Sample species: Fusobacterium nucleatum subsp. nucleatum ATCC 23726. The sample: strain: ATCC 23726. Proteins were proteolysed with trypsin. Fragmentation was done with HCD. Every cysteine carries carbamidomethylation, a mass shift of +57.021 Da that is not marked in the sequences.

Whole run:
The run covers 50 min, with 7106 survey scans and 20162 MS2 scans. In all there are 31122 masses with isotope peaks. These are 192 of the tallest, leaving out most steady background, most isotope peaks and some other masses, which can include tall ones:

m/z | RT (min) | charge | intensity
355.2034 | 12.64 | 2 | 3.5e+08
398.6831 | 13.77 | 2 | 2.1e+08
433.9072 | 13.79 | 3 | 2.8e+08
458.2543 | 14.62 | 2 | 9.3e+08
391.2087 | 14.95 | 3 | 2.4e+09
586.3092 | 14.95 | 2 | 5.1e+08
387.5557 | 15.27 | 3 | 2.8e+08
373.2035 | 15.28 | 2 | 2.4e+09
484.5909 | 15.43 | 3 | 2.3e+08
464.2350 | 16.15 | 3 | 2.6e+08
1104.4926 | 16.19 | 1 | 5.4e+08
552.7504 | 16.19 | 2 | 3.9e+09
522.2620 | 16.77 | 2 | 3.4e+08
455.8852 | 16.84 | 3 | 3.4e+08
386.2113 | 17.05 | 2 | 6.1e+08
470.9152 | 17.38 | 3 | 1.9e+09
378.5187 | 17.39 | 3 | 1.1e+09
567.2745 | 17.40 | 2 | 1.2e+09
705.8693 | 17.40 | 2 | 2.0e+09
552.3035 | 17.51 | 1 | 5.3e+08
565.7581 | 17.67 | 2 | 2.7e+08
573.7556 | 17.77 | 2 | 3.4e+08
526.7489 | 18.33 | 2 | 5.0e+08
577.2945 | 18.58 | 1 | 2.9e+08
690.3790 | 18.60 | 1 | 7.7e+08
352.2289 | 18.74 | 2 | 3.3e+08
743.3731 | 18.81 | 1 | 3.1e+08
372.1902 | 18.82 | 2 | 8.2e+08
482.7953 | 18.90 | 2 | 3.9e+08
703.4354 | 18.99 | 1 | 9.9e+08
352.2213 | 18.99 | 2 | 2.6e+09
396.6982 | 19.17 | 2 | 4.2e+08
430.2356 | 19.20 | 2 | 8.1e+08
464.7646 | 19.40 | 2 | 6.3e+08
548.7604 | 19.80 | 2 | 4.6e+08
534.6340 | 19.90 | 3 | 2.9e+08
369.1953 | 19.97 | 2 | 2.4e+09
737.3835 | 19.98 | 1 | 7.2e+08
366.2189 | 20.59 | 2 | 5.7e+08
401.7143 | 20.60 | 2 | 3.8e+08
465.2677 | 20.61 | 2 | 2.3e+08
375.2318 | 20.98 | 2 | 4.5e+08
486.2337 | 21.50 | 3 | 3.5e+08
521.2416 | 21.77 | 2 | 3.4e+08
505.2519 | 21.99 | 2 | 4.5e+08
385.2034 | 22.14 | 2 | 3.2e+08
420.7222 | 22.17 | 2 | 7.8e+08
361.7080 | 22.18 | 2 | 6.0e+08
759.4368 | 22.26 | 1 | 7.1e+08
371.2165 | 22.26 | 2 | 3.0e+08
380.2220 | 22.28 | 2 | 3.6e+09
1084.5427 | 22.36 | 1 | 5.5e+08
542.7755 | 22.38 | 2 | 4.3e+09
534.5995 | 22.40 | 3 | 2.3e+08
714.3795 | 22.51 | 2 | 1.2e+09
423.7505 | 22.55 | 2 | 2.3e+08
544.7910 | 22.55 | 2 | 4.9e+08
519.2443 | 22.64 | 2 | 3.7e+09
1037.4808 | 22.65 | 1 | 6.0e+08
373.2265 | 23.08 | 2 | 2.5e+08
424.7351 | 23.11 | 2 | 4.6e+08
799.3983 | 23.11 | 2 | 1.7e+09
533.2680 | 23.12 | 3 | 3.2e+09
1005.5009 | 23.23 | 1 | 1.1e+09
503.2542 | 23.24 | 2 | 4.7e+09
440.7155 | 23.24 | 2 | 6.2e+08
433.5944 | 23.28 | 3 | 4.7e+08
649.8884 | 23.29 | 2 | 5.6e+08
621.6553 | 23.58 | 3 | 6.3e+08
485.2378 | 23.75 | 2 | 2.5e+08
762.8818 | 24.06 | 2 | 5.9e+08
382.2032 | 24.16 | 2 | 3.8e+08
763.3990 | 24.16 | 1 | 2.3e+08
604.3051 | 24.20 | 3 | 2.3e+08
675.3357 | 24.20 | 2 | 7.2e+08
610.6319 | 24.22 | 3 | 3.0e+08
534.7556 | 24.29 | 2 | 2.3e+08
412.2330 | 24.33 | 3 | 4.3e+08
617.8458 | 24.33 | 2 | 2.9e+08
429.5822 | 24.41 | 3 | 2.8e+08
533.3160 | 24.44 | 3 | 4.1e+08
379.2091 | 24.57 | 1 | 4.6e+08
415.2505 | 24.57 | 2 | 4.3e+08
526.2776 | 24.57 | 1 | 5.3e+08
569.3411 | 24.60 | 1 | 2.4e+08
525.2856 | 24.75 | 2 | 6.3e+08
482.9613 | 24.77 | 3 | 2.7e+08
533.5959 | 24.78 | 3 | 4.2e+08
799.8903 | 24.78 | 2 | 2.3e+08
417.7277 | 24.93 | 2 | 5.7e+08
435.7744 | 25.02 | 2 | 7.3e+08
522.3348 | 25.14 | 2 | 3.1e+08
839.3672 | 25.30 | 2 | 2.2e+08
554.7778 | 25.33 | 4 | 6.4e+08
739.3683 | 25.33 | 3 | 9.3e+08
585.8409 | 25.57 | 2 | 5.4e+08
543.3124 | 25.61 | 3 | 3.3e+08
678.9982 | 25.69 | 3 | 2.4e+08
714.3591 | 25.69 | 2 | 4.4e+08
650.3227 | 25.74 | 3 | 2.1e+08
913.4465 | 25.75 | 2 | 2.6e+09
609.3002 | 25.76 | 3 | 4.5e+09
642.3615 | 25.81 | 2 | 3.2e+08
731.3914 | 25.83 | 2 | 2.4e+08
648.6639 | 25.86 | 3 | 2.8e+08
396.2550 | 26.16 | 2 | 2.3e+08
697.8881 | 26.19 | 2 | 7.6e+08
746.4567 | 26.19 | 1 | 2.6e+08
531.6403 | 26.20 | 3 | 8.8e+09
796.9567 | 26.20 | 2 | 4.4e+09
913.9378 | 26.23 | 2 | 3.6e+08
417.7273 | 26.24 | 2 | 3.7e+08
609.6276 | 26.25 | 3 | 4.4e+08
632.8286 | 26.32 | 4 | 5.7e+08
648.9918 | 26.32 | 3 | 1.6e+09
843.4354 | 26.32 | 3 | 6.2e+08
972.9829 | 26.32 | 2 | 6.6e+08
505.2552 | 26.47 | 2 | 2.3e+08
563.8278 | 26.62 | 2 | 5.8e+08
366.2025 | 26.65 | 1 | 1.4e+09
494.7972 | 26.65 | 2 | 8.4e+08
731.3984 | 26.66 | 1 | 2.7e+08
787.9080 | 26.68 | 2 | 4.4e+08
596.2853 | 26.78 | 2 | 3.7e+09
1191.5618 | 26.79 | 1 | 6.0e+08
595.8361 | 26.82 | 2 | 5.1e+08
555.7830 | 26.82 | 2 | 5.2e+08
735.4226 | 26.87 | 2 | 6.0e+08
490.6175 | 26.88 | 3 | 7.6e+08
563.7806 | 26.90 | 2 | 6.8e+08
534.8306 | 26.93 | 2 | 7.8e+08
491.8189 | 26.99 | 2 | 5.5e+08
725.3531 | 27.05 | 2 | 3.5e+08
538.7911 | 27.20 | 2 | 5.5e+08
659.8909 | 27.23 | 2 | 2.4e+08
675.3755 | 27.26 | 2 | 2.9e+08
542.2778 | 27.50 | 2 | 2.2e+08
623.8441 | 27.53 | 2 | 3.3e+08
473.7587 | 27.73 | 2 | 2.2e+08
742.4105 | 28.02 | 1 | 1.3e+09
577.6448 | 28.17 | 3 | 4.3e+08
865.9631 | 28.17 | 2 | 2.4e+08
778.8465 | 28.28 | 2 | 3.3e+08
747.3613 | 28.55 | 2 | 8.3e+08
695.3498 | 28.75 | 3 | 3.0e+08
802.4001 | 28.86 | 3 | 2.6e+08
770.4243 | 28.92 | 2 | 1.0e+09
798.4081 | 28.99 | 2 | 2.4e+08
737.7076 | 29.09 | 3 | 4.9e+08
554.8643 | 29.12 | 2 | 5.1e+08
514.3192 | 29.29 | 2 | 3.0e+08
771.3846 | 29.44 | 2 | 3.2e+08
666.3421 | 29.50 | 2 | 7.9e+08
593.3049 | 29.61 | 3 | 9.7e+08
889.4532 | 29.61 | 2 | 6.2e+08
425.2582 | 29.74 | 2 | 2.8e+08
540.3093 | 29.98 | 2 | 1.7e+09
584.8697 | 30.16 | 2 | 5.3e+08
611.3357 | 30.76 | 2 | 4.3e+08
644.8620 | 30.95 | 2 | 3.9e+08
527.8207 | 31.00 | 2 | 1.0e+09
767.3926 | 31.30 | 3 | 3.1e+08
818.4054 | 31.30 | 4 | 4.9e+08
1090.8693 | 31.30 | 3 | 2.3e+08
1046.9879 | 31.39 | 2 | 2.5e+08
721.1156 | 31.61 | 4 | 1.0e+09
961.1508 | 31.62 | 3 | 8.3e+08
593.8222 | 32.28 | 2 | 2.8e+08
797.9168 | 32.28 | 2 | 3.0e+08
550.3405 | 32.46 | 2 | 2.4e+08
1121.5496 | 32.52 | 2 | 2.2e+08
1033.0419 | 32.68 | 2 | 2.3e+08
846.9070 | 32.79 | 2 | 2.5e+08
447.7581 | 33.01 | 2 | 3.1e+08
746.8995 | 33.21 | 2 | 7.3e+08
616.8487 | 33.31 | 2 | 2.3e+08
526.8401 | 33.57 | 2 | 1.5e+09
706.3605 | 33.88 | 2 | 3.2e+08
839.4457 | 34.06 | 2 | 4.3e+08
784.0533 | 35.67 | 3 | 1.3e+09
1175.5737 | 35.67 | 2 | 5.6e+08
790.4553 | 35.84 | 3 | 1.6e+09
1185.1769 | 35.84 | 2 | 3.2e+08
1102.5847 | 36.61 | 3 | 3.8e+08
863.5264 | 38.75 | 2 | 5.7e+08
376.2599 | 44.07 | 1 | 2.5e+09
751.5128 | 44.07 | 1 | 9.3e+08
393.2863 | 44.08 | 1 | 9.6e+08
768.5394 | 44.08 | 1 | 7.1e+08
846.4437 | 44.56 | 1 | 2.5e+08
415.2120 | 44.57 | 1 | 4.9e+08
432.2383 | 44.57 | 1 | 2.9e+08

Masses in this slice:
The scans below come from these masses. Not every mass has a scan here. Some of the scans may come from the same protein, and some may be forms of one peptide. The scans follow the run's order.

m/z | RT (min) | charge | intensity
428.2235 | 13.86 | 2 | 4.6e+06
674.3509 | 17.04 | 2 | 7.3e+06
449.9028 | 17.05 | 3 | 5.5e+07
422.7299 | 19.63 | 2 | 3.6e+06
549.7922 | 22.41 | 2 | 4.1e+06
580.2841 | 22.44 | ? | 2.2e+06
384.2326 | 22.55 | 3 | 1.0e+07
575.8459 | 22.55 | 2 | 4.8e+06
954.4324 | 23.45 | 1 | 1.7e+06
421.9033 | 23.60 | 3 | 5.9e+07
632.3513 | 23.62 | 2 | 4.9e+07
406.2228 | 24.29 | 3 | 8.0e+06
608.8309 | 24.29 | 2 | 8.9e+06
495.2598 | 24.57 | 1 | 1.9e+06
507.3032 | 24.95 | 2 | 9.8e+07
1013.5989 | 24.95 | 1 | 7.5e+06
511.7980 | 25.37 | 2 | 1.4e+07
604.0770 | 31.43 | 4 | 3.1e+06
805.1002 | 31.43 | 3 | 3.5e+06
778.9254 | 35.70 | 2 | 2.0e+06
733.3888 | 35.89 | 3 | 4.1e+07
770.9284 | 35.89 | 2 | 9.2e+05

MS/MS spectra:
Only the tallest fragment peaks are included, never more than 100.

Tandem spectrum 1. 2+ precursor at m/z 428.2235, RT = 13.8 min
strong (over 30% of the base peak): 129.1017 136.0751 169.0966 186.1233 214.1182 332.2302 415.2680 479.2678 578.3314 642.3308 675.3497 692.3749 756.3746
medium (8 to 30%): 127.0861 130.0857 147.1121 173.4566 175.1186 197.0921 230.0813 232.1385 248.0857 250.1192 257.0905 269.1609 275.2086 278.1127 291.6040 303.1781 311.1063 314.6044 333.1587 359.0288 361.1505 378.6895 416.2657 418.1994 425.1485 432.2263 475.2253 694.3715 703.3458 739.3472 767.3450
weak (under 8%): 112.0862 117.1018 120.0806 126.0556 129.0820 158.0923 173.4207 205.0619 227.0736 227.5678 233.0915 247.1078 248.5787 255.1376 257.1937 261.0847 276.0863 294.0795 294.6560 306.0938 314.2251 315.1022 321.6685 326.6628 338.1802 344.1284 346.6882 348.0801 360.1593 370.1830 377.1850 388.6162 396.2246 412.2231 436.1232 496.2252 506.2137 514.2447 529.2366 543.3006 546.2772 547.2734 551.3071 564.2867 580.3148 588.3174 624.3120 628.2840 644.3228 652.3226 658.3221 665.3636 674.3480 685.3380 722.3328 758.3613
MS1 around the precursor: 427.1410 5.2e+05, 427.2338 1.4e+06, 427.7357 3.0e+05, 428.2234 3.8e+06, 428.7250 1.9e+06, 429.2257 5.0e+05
Marked peaks:
147.11 y1
275.21 y2
332.23 y3
479.27 y4
642.33 y5
321.67 y5++
756.37 y6
378.69 y6++
214.12 b2
377.19 b3
129.10 y1-H2O
130.09 y1-NH3
415.27 y4-CH4SO
578.33 y5-CH4SO
692.37 y6-CH4SO
739.35 y6-NH3
346.69 y6-CH4SO++
197.09 b2-NH3
360.16 b3-NH3
506.21 b4-H2O
186.12 a2
396.22 p-CH4SO++
333.16 internal M[+15.9949]GK
425.15 internal NYM[+15.9949]
496.23 internal YM[+15.9949]GK
136.08 imm. Y
Interpretation: VNYM[+15.9949]GKK
Assignment confidence: almost certain

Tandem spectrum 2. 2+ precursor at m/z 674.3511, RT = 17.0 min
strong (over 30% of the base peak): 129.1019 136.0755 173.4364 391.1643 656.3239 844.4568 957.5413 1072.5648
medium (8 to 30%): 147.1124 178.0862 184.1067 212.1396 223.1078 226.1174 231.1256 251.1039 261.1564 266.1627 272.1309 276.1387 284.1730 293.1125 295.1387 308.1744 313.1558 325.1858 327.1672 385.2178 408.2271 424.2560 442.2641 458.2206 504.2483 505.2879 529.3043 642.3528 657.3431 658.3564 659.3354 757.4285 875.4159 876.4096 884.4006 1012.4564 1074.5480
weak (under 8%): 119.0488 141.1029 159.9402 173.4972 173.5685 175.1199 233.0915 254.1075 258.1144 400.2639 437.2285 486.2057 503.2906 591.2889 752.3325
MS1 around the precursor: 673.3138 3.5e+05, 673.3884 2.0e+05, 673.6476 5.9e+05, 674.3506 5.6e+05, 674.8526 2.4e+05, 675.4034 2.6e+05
Marked peaks:
147.11 y1
400.26 y3
529.30 y4
658.36 y5
757.43 y6
844.46 y7
957.54 y8
1072.56 y9
276.14 b2
391.16 b3
504.25 b4
591.29 b5
129.10 y1-H2O
212.14 b2-CH4SO
327.17 b3-CH4SO
642.35 p-CH4SO++
Interpretation: M[+15.9949]KDLSVEERPK
Assignment confidence: almost certain

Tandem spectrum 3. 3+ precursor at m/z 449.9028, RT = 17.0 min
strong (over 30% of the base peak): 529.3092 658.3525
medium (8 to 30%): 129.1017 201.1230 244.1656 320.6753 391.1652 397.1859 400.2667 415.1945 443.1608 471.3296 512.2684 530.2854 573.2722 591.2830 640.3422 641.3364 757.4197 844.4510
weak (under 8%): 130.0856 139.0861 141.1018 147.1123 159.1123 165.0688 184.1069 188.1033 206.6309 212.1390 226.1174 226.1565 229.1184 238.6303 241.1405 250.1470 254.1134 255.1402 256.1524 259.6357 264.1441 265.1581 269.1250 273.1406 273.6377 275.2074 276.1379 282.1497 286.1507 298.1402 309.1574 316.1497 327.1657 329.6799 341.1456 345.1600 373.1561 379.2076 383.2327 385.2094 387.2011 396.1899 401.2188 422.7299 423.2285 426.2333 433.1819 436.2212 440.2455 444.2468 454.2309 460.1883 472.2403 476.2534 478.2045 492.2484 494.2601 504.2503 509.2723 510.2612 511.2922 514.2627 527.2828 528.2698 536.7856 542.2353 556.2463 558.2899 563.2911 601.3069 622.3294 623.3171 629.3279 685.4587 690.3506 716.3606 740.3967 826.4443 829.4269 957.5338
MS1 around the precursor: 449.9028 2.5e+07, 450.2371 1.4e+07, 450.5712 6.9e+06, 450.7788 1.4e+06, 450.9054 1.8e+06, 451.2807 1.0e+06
Same neutral mass as scan 2, at another charge and at about the same time. The peaks in common include that scan's b5, y1, y3, y4, y5, y6, y7 and y8.
Marked peaks:
147.11 y1
244.17 y2
400.27 y3
529.31 y4
265.16 y4++
658.35 y5
329.68 y5++
757.42 y6
844.45 y7
422.73 y7++
957.53 y8
536.79 y9++
276.14 b2
391.17 b3
504.25 b4
591.28 b5
690.35 b6
129.10 y1-H2O
130.09 y1-NH3
226.16 y2-H2O
256.15 y4-H2O++
640.34 y5-H2O
320.68 y5-H2O++
740.40 y6-NH3
826.44 y7-H2O
528.27 y9-NH3++
212.14 b2-CH4SO
327.17 b3-CH4SO
373.16 b3-H2O
527.28 b5-CH4SO
573.27 b5-H2O
476.25 a4
201.12 internal LS
229.12 internal DL
286.15 internal ER
298.14 internal DLS-H2O
316.15 internal DLS
397.19 internal EER-H2O
415.19 internal EER
444.25 internal KDLS
514.26 internal VEER
423.23 y7++ isotope
Interpretation: M[+15.9949]KDLSVEERPK
Assignment confidence: almost certain

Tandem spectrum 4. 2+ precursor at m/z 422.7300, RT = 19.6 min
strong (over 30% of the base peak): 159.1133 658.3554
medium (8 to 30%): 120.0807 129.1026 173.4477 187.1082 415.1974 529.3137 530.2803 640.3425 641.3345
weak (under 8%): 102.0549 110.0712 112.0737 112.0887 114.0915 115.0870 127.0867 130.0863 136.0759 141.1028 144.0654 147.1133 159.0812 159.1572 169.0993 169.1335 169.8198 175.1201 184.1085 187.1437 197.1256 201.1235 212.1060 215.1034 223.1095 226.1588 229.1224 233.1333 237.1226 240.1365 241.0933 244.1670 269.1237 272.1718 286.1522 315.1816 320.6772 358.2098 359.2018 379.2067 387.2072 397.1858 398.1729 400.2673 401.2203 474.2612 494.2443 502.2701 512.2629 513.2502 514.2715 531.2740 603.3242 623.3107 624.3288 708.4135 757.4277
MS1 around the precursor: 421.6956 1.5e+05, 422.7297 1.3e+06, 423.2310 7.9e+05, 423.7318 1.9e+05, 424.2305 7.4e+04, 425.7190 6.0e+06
Relative to scan 3, the neutral mass is about 503.24 Da lighter. Recurring here: scan 3's y1, y2, y3, y4, y5 and y6. Moved by the same mass: scan 3's b6 to 187.11 (b2 here).
Marked peaks:
147.11 y1
244.17 y2
400.27 y3
529.31 y4
658.36 y5
757.43 y6
187.11 b2
129.10 y1-H2O
130.09 y1-NH3
640.34 y5-H2O
641.33 y5-NH3
320.68 y5-H2O++
169.10 b2-H2O
159.11 a2
286.15 internal ER
397.19 internal EER-H2O
415.20 internal EER
102.05 imm. E
112.09 imm. R-NH3
Interpretation: SVEERPK
Assignment confidence: almost certain

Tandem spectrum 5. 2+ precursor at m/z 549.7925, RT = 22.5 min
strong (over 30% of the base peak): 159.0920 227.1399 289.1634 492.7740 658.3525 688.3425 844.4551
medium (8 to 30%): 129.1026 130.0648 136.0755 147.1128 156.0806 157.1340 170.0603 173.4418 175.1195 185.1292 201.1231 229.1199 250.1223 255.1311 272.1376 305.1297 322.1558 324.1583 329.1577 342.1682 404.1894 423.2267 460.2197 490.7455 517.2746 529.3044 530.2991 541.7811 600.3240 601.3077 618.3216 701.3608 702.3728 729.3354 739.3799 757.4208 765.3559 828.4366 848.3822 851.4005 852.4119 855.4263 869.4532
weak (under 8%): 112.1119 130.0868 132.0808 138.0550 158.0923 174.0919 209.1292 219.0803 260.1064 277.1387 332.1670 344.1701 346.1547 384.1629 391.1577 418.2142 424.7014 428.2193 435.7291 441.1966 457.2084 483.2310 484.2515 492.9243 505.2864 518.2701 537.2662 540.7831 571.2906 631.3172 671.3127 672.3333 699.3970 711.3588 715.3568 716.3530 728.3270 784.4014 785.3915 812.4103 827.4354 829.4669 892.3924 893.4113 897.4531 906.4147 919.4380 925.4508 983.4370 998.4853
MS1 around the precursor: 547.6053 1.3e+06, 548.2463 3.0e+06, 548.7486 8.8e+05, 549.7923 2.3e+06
Against scan 4, the neutral mass is about 254.12 Da heavier. Shared peaks include that scan's y1, y4, y5 and y6.
Marked peaks:
147.11 y1
529.30 y4
658.35 y5
757.42 y6
844.46 y7
255.13 b2
342.17 b3
855.43 b7
428.22 b7++
129.10 y1-H2O
130.09 y1-NH3
827.44 y7-NH3
324.16 b3-H2O
423.23 b4-H2O
227.14 a2
540.78 p-H2O++
Interpretation: [+26.0157]-DLSVEERPK
Assignment confidence: more likely than not

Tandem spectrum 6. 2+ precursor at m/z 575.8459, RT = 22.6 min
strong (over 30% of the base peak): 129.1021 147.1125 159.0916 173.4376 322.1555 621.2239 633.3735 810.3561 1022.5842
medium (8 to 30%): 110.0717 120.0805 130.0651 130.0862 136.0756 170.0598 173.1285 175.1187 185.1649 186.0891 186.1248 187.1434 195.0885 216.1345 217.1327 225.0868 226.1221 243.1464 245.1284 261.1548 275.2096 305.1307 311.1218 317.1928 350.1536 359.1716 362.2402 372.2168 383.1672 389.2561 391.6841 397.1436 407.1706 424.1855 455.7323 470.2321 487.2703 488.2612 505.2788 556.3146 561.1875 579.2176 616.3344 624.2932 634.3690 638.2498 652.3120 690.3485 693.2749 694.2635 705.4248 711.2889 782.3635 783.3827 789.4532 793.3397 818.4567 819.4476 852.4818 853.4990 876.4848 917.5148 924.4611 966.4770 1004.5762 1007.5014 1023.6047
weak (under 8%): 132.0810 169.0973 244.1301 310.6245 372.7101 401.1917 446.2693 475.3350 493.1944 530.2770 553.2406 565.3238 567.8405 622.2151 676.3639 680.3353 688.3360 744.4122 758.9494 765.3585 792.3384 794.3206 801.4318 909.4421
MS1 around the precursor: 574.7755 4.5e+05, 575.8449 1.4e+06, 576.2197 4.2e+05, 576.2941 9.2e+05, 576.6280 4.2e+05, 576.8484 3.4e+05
Marked peaks:
147.11 y1
275.21 y2
362.24 y3
705.42 y6
852.48 y7
1022.58 y9
186.12 b2
446.27 b4
676.36 b6
789.45 b7
876.48 b8
1004.58 b9
129.10 y1-H2O
130.09 y1-NH3
169.10 b2-NH3
120.08 imm. F
Interpretation: KGIFTELSKK
Assignment confidence: highly likely

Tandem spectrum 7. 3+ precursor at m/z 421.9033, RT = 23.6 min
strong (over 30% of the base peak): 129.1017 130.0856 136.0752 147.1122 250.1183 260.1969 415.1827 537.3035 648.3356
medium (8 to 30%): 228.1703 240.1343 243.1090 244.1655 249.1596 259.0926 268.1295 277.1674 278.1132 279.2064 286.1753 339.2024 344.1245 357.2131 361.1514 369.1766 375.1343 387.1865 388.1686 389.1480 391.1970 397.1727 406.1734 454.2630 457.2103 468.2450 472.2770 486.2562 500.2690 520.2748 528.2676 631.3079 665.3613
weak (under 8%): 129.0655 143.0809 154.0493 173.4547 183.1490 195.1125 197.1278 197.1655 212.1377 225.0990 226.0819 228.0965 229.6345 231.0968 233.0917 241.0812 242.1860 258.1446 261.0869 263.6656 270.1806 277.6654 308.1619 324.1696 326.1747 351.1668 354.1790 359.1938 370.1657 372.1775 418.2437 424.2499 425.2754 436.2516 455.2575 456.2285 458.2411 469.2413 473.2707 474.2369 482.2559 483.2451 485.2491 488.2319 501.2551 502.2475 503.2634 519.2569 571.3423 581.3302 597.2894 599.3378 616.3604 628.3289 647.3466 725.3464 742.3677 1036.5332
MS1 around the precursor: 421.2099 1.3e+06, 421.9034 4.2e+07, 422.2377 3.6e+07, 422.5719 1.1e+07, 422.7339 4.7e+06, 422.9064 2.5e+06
Marked peaks:
147.11 y1
260.20 y2
537.30 y4
665.36 y5
1036.53 y8
228.17 b2
357.21 b3
486.26 b4
599.34 b5
129.10 y1-H2O
130.09 y1-NH3
242.19 y2-H2O
520.27 y4-NH3
648.34 y5-NH3
339.20 b3-H2O
468.25 b4-H2O
581.33 b5-H2O
571.34 a5
369.18 internal KEE-H2O
372.18 internal EEI
387.19 internal KEE
391.20 internal NYI
406.17 internal QNY
500.27 internal KEEI
519.26 internal IQNY
136.08 imm. Y
Interpretation: VKEEIQNYIK
Assignment confidence: almost certain

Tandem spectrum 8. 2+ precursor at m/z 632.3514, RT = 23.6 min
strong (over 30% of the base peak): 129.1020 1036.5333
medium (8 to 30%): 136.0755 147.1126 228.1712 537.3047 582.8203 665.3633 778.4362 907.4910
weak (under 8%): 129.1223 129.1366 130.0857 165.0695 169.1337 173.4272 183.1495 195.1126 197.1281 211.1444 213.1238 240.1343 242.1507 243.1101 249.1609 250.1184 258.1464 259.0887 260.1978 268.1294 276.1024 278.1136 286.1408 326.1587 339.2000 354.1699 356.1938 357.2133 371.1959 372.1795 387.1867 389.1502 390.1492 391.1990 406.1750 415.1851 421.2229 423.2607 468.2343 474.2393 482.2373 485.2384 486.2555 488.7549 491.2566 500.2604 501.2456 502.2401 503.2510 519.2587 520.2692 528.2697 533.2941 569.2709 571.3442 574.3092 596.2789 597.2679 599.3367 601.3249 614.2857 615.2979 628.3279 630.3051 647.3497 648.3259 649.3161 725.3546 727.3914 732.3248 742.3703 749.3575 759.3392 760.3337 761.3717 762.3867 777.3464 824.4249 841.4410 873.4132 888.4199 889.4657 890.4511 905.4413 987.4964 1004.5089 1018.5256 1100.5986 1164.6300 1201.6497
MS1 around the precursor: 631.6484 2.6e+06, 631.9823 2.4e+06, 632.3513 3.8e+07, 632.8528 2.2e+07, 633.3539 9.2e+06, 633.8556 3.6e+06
Same neutral mass as scan 7, at another charge and at about the same time. Shared peaks include that scan's b3, b4, b5, y1, y2, y4, y5 and y8.
Marked peaks:
147.11 y1
260.20 y2
423.26 y3
537.30 y4
665.36 y5
907.49 y7
1036.53 y8
1164.63 y9
582.82 y9++
228.17 b2
357.21 b3
486.26 b4
599.34 b5
727.39 b6
841.44 b7
421.22 b7++
1004.51 b8
129.10 y1-H2O
130.09 y1-NH3
890.45 y7-NH3
1018.53 y8-H2O
574.31 y9-NH3++
211.14 b2-NH3
339.20 b3-H2O
824.42 b7-NH3
571.34 a5
240.13 internal KE-H2O
242.15 internal IQ
243.11 internal QN
250.12 internal NY-CO
258.15 internal KE
278.11 internal NY
356.19 internal IQN
371.20 internal EIQ
372.18 internal EEI
387.19 internal KEE
391.20 internal NYI
406.18 internal QNY
485.24 internal EIQN
519.26 internal IQNY
136.08 imm. Y
Interpretation: VKEEIQNYIK
Assignment confidence: almost certain

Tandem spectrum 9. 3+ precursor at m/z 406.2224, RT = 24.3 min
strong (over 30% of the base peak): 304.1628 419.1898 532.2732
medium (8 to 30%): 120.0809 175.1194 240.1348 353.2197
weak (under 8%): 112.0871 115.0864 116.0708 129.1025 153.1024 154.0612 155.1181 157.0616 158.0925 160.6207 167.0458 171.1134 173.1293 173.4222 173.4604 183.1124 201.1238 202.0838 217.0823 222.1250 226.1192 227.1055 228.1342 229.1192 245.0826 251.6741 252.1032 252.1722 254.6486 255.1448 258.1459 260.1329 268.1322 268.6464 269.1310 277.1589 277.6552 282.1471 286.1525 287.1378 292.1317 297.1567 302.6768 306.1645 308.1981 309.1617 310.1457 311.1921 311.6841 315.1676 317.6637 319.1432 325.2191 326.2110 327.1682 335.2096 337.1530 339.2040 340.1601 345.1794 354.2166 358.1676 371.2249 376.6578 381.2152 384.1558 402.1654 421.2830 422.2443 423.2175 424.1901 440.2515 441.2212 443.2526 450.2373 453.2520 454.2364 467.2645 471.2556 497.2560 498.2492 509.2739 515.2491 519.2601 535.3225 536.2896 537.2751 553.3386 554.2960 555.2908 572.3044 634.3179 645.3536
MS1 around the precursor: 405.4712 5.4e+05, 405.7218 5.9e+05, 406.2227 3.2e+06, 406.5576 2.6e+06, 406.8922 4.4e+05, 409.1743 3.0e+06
Marked peaks:
175.12 y1
304.16 y2
419.19 y3
532.27 y4
645.35 y5
258.15 b2
371.22 b3
572.30 b5
158.09 y1-NH3
286.15 y2-H2O
287.14 y2-NH3
402.17 y3-NH3
515.25 y4-NH3
471.26 y8-H2O++
240.13 b2-H2O
353.22 b3-H2O
467.26 b4-H2O
554.30 b5-H2O
277.66 b5-H2O++
173.13 internal SL-CO
183.11 internal SL-H2O
201.12 internal SL
202.08 internal NS
228.13 internal IN
229.12 internal LD
297.16 internal INS-H2O
315.17 internal INS
112.09 imm. R-NH3
Interpretation: EKINSLLDER
Assignment confidence: almost certain

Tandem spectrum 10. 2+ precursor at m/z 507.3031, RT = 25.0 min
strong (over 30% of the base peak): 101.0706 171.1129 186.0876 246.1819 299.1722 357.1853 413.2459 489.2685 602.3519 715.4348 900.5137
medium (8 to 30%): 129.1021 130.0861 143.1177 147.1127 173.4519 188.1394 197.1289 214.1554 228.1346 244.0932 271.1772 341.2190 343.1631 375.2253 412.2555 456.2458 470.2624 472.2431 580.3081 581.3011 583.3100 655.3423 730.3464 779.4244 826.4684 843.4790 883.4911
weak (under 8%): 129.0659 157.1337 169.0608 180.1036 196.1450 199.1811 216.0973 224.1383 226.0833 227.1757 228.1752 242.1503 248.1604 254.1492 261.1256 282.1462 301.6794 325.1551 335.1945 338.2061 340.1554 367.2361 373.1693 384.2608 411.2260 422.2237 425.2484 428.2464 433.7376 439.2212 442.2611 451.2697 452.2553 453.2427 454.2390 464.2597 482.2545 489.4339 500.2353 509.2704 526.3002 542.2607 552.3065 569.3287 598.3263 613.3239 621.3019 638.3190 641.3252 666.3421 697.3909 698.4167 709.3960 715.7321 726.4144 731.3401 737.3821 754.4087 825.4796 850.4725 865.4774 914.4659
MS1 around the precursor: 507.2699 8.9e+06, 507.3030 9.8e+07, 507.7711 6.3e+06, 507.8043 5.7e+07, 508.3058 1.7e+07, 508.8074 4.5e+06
Marked peaks:
147.11 y1
246.18 y2
375.23 y3
489.27 y4
602.35 y5
301.68 y5++
715.43 y6
900.51 y8
171.11 b2
299.17 b3
412.26 b4
129.10 y1-H2O
130.09 y1-NH3
472.24 y4-NH3
698.42 y6-NH3
825.48 y7-H2O
826.47 y7-NH3
413.25 y7-H2O++
883.49 y8-NH3
282.15 b3-NH3
850.47 b8-NH3
143.12 a2
271.18 a3
384.26 a4
186.09 internal GQ
199.18 internal II-CO
214.16 internal QI-CO
216.10 internal NE-CO
226.08 internal NE-H2O
227.18 internal II
228.13 internal IN
242.15 internal QI
244.09 internal NE
341.22 internal IIN
343.16 internal NEV
456.25 internal INEV
470.26 internal IINE
101.07 imm. Q
Interpretation: IGQIINEVK
Assignment confidence: almost certain
Another precursor seems to contribute: VALM[+15.9949]TFSTK/2 at m/z 507.27, with y2 248.16, y3 335.19, y5 583.31, y6 730.35, y8 914.47

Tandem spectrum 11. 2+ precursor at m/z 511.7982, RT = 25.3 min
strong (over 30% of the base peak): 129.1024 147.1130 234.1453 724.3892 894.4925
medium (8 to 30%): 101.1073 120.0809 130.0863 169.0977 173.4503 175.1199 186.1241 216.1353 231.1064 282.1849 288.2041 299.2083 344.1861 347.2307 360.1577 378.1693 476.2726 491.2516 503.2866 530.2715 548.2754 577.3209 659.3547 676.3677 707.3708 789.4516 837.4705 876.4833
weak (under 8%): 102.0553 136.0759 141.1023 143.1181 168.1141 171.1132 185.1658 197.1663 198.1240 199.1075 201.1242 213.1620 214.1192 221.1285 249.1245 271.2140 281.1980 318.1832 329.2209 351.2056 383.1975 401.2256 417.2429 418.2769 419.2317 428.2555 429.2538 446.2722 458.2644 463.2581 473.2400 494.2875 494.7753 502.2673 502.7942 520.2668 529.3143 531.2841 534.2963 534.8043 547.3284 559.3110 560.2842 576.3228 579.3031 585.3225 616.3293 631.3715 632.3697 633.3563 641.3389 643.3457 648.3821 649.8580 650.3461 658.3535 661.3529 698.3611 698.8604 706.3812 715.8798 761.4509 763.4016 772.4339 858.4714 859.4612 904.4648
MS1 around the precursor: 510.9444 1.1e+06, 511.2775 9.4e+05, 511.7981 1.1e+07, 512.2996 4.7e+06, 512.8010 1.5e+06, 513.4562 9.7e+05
Against scan 6, this peptide measures about 128.10 Da lighter. The peaks in common include scan 6's b2, b4, b6, b7, b8 and y1. Shifted by that mass: that scan's y3 to 234.15 (y2 here), y6 to 577.32 (y5 here), y7 to 724.39 (y6 here), y9 to 894.49 (y8 here).
Marked peaks:
147.11 y1
234.15 y2
347.23 y3
476.27 y4
577.32 y5
724.39 y6
837.47 y7
894.49 y8
186.12 b2
299.21 b3
446.27 b4
547.33 b5
676.37 b6
789.45 b7
876.48 b8
129.10 y1-H2O
130.09 y1-NH3
216.14 y2-H2O
329.22 y3-H2O
458.26 y4-H2O
559.31 y5-H2O
706.38 y6-H2O
168.11 b2-H2O
169.10 b2-NH3
281.20 b3-H2O
282.18 b3-NH3
429.25 b4-NH3
529.31 b5-H2O
658.35 b6-H2O
858.47 b8-H2O
859.46 b8-NH3
101.11 a1
271.21 a3
502.79 p-H2O++
503.29 p-NH3++
143.12 internal GI-CO
171.11 internal GI
201.12 internal LS
221.13 internal FT-CO
249.12 internal FT
318.18 internal GIF
360.16 internal FTE-H2O
378.17 internal FTE
419.23 internal GIFT
491.25 internal IFTE
102.06 imm. E
120.08 imm. F
Interpretation: KGIFTELSK
Assignment confidence: almost certain

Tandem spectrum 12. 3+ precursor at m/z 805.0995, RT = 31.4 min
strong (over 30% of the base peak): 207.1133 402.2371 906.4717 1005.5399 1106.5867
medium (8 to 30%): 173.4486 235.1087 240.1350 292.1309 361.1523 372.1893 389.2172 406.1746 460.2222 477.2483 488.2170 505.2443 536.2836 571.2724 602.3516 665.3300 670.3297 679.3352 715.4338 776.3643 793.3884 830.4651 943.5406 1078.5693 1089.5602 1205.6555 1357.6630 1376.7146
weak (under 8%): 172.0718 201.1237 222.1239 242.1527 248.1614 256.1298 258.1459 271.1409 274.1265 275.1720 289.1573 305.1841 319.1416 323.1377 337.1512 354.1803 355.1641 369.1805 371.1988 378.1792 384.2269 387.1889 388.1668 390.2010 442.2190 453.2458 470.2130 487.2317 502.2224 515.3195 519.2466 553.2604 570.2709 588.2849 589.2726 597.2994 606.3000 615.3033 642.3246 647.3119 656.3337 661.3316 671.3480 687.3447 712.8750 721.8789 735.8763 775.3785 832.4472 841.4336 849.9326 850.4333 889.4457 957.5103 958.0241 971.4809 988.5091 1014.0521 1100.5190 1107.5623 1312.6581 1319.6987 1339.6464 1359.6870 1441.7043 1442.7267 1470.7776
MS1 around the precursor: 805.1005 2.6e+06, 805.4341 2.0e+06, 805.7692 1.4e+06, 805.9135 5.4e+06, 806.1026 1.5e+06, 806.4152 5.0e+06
Marked peaks:
248.16 y2
305.18 y3
402.24 y4
515.32 y5
602.35 y6
715.43 y7
830.47 y8
943.54 y9
957.51 y17++
1014.05 y18++
1078.57 y19++
258.15 b2
387.19 b3
372.19 b6++
1357.66 b11
679.34 b11++
735.88 b12++
849.93 b14++
906.47 b15++
384.23 y4-H2O
1005.54 y18-NH3++
240.14 b2-H2O
369.18 b3-H2O
606.30 b10-NH3++
1339.65 b11-H2O
670.33 b11-H2O++
256.13 internal PGT
850.43 b14++ isotope
Interpretation: EKELNERLESEIIDISLPGTK
Assignment confidence: almost certain
Another precursor seems to contribute: SFGNVTVLQEFNQK/2 at m/z 805.91, with b2 235.11, y2 275.17, b3 292.13, y3 389.22, b4 406.17, b5 505.24, y4 536.28, y5 665.33, y6 793.39, y9 1106.59, y10 1205.66, y11 1319.70, y12 1376.71

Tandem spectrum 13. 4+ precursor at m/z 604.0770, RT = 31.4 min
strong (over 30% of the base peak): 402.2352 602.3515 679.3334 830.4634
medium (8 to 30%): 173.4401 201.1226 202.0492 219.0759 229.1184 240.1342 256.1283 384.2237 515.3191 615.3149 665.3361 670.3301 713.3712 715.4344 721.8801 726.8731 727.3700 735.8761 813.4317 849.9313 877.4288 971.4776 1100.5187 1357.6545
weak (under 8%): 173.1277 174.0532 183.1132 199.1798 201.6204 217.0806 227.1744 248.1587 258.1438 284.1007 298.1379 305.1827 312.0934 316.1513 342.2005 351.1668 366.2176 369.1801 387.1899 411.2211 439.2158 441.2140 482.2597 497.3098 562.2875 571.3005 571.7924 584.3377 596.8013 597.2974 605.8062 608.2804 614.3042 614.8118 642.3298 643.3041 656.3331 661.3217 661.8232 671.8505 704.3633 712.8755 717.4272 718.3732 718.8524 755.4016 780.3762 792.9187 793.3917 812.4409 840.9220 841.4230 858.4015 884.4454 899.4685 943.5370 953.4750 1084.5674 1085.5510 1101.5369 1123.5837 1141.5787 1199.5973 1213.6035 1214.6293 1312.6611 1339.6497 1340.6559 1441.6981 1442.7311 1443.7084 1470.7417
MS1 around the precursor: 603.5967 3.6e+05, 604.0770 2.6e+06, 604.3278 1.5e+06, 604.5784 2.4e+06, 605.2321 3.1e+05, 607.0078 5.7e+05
The same neutral mass as scan 12, at another charge and at about the same time. Recurring here: that scan's y2, y3, y4, y5, y6, y7, y8 and y9.
Marked peaks:
248.16 y2
305.18 y3
402.24 y4
201.62 y4++
515.32 y5
602.35 y6
715.43 y7
830.46 y8
943.54 y9
258.14 b2
387.19 b3
899.47 b7
1141.58 b9
571.30 b9++
614.81 b10++
1357.65 b11
679.33 b11++
1470.74 b12
735.88 b12++
849.93 b14++
384.22 y4-H2O
497.31 y5-H2O
584.34 y6-H2O
812.44 y8-H2O
813.43 y8-NH3
240.13 b2-H2O
369.18 b3-H2O
482.26 b4-H2O
597.30 b5-NH3
1123.58 b9-H2O
562.29 b9-H2O++
605.81 b10-H2O++
1339.65 b11-H2O
670.33 b11-H2O++
726.87 b12-H2O++
727.37 b12-NH3++
840.92 b14-H2O++
841.42 b14-NH3++
173.13 internal IS-CO
183.11 internal IS-H2O
199.18 internal II-CO
201.12 internal IS
217.08 internal ES
227.17 internal II
229.12 internal ID
256.13 internal PGT
298.14 internal DIS-H2O
316.15 internal DIS
342.20 internal IID
615.31 b10++ isotope
1340.66 b11-H2O isotope
Interpretation: EKELNERLESEIIDISLPGTK
Assignment confidence: almost certain

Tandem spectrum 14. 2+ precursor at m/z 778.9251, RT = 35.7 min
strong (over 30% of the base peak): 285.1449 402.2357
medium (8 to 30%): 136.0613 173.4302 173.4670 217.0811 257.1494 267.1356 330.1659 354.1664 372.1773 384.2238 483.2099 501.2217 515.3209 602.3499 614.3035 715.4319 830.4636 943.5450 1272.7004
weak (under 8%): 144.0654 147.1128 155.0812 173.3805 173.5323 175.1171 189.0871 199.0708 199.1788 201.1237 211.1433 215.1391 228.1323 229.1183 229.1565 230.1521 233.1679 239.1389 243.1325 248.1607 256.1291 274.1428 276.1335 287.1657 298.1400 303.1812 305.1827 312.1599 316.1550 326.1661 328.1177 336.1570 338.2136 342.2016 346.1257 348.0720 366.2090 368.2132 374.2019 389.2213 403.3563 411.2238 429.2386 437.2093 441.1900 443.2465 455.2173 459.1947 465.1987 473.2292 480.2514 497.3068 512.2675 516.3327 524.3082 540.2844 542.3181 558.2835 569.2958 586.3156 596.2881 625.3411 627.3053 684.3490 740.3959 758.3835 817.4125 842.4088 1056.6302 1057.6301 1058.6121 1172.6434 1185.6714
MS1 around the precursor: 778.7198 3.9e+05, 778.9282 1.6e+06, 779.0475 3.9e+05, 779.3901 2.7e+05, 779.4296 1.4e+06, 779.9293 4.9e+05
Against scan 12, the neutral mass is about 856.44 Da lighter. The peaks in common include that scan's y2, y3, y4, y5, y6, y7, y8 and y9. Shifted by that mass: that scan's b11 to 501.22 (b4 here).
Marked peaks:
147.11 y1
248.16 y2
305.18 y3
402.24 y4
515.32 y5
602.35 y6
715.43 y7
830.46 y8
943.55 y9
1056.63 y10
1185.67 y11
1272.70 y12
285.14 b2
372.18 b3
501.22 b4
614.30 b5
842.41 b7
230.15 y2-H2O
384.22 y4-H2O
497.31 y5-H2O
267.14 b2-H2O
354.17 b3-H2O
483.21 b4-H2O
596.29 b5-H2O
257.15 a2
155.08 internal PG
189.09 internal ES-CO
199.07 internal ES-H2O
201.12 internal IS
211.14 internal LP
215.14 internal EI-CO
217.08 internal ES
229.12 internal ID
243.13 internal EI
256.13 internal PGT
330.17 internal SEI
342.20 internal IID
346.13 internal ESE
1057.63 y10 isotope
Interpretation: [+42.0106]-LESEIIDISLPGTK
Assignment confidence: highly likely

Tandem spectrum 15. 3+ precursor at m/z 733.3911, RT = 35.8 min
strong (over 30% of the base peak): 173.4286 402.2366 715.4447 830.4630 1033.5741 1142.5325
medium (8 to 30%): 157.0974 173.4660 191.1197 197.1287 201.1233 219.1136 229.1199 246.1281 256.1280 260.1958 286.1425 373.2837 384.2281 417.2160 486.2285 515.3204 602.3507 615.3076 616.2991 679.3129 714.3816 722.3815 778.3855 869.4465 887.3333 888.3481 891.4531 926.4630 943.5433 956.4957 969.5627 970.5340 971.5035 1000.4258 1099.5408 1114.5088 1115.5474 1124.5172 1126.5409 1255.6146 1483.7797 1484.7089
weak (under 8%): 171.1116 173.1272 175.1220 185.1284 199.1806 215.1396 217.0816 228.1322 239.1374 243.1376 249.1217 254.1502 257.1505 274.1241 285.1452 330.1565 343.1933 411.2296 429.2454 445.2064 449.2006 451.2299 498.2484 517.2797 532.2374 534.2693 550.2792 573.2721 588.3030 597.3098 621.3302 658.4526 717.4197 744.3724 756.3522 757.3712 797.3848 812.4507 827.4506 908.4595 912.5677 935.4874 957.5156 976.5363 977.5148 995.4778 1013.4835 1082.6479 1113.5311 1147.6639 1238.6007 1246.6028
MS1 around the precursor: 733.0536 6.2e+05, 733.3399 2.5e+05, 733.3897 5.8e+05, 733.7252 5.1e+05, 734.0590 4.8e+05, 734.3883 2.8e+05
Relative to scan 14, the neutral mass is about 641.32 Da heavier. The peaks in common include scan 14's y4, y5, y6, y7, y8 and y9. Shifted by that mass: that scan's b2 to 926.46 (b7 here), b3 to 1013.48 (b8 here), b4 to 1142.53 (b9 here), b5 to 1255.61 (b10 here).
Marked peaks:
402.24 y4
515.32 y5
602.35 y6
715.44 y7
830.46 y8
943.54 y9
957.52 y17++
285.15 b2
926.46 b7
1013.48 b8
1142.53 b9
1255.61 b10
384.23 y4-H2O
812.45 y8-H2O
827.45 y15-NH3++
908.46 b7-H2O
995.48 b8-H2O
498.25 b8-H2O++
1124.52 b9-H2O
1238.60 b10-NH3
257.15 a2
256.13 internal PGT
Interpretation: [+42.0106]-ELNERLESEIIDISLPGTK
Assignment confidence: more likely than not

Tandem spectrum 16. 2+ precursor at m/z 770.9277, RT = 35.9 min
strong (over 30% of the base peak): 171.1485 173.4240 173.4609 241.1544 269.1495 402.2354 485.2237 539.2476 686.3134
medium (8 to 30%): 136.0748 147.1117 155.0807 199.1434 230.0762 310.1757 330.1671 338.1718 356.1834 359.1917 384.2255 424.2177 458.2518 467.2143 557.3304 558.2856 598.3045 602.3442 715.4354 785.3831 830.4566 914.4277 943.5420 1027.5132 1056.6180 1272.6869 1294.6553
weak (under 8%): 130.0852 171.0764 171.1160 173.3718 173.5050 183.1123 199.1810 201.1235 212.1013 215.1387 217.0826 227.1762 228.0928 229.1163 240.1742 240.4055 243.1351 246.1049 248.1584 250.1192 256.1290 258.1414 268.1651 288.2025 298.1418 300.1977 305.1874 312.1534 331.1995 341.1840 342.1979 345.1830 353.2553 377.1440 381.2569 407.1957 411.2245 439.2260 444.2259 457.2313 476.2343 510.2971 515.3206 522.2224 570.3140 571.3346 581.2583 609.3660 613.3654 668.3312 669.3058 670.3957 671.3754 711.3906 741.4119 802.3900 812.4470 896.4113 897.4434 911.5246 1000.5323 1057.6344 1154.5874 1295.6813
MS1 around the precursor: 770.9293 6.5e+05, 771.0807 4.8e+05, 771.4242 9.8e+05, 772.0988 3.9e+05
Compared with scan 14, this peptide measures about 15.99 Da lighter. Shared peaks include that scan's y4, y5, y6, y7, y8, y9, y10 and y12. Moved by the same mass: scan 14's b2 to 269.15, b3 to 356.18, b4 to 485.22, b5 to 598.30.
Marked peaks:
147.11 y1
248.16 y2
305.19 y3
402.24 y4
515.32 y5
602.34 y6
715.44 y7
830.46 y8
943.54 y9
1056.62 y10
1272.69 y12
269.15 b2
356.18 b3
485.22 b4
598.30 b5
711.39 b6
130.09 y1-NH3
384.23 y4-H2O
812.45 y8-H2O
338.17 b3-H2O
467.21 b4-H2O
241.15 a2
457.23 a4
570.31 a5
256.13 internal PGT
268.17 internal LPG
312.15 internal SEI-H2O
330.17 internal SEI
Interpretation: [+26.0157]-LESEIIDISLPGTK
Assignment confidence: highly likely

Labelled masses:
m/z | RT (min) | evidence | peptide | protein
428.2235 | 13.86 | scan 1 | VNYM[+15.9949]GKK | pheS
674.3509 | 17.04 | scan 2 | M[+15.9949]KDLSVEERPK | pheS
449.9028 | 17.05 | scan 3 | M[+15.9949]KDLSVEERPK | pheS
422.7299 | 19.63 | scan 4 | SVEERPK | pheS
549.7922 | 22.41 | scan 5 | [+26.0157]-DLSVEERPK (uncertain) | pheS, if the peptide is right
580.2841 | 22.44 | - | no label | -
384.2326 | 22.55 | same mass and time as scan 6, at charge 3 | KGIFTELSKK | pheS
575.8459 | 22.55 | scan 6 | KGIFTELSKK | pheS
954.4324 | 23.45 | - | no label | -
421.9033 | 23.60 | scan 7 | VKEEIQNYIK | a variant or close relative of pheS
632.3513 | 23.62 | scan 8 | VKEEIQNYIK | a variant or close relative of pheS
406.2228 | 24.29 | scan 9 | EKINSLLDER | pheS
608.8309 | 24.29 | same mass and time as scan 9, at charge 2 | EKINSLLDER | pheS
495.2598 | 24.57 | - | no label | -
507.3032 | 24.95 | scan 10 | IGQIINEVK | pheS
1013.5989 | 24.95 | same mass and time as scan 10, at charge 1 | IGQIINEVK | pheS
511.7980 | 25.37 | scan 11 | KGIFTELSK | pheS
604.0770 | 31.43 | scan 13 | EKELNERLESEIIDISLPGTK | pheS
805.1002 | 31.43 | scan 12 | EKELNERLESEIIDISLPGTK | pheS
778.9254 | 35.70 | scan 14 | [+42.0106]-LESEIIDISLPGTK | pheS
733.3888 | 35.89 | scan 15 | [+42.0106]-ELNERLESEIIDISLPGTK (uncertain) | pheS, if the peptide is right
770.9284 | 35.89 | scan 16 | [+26.0157]-LESEIIDISLPGTK | pheS

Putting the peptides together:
- Scans 1, 2, 3, 4, 6, 7, 8, 9, 10, 11, 12, 13, 14 and 16: 10 peptides of Phenylalanine--tRNA ligase alpha subunit (pheS, Q8RHB4) or of its close relatives. Scans 5 and 15 may belong here too.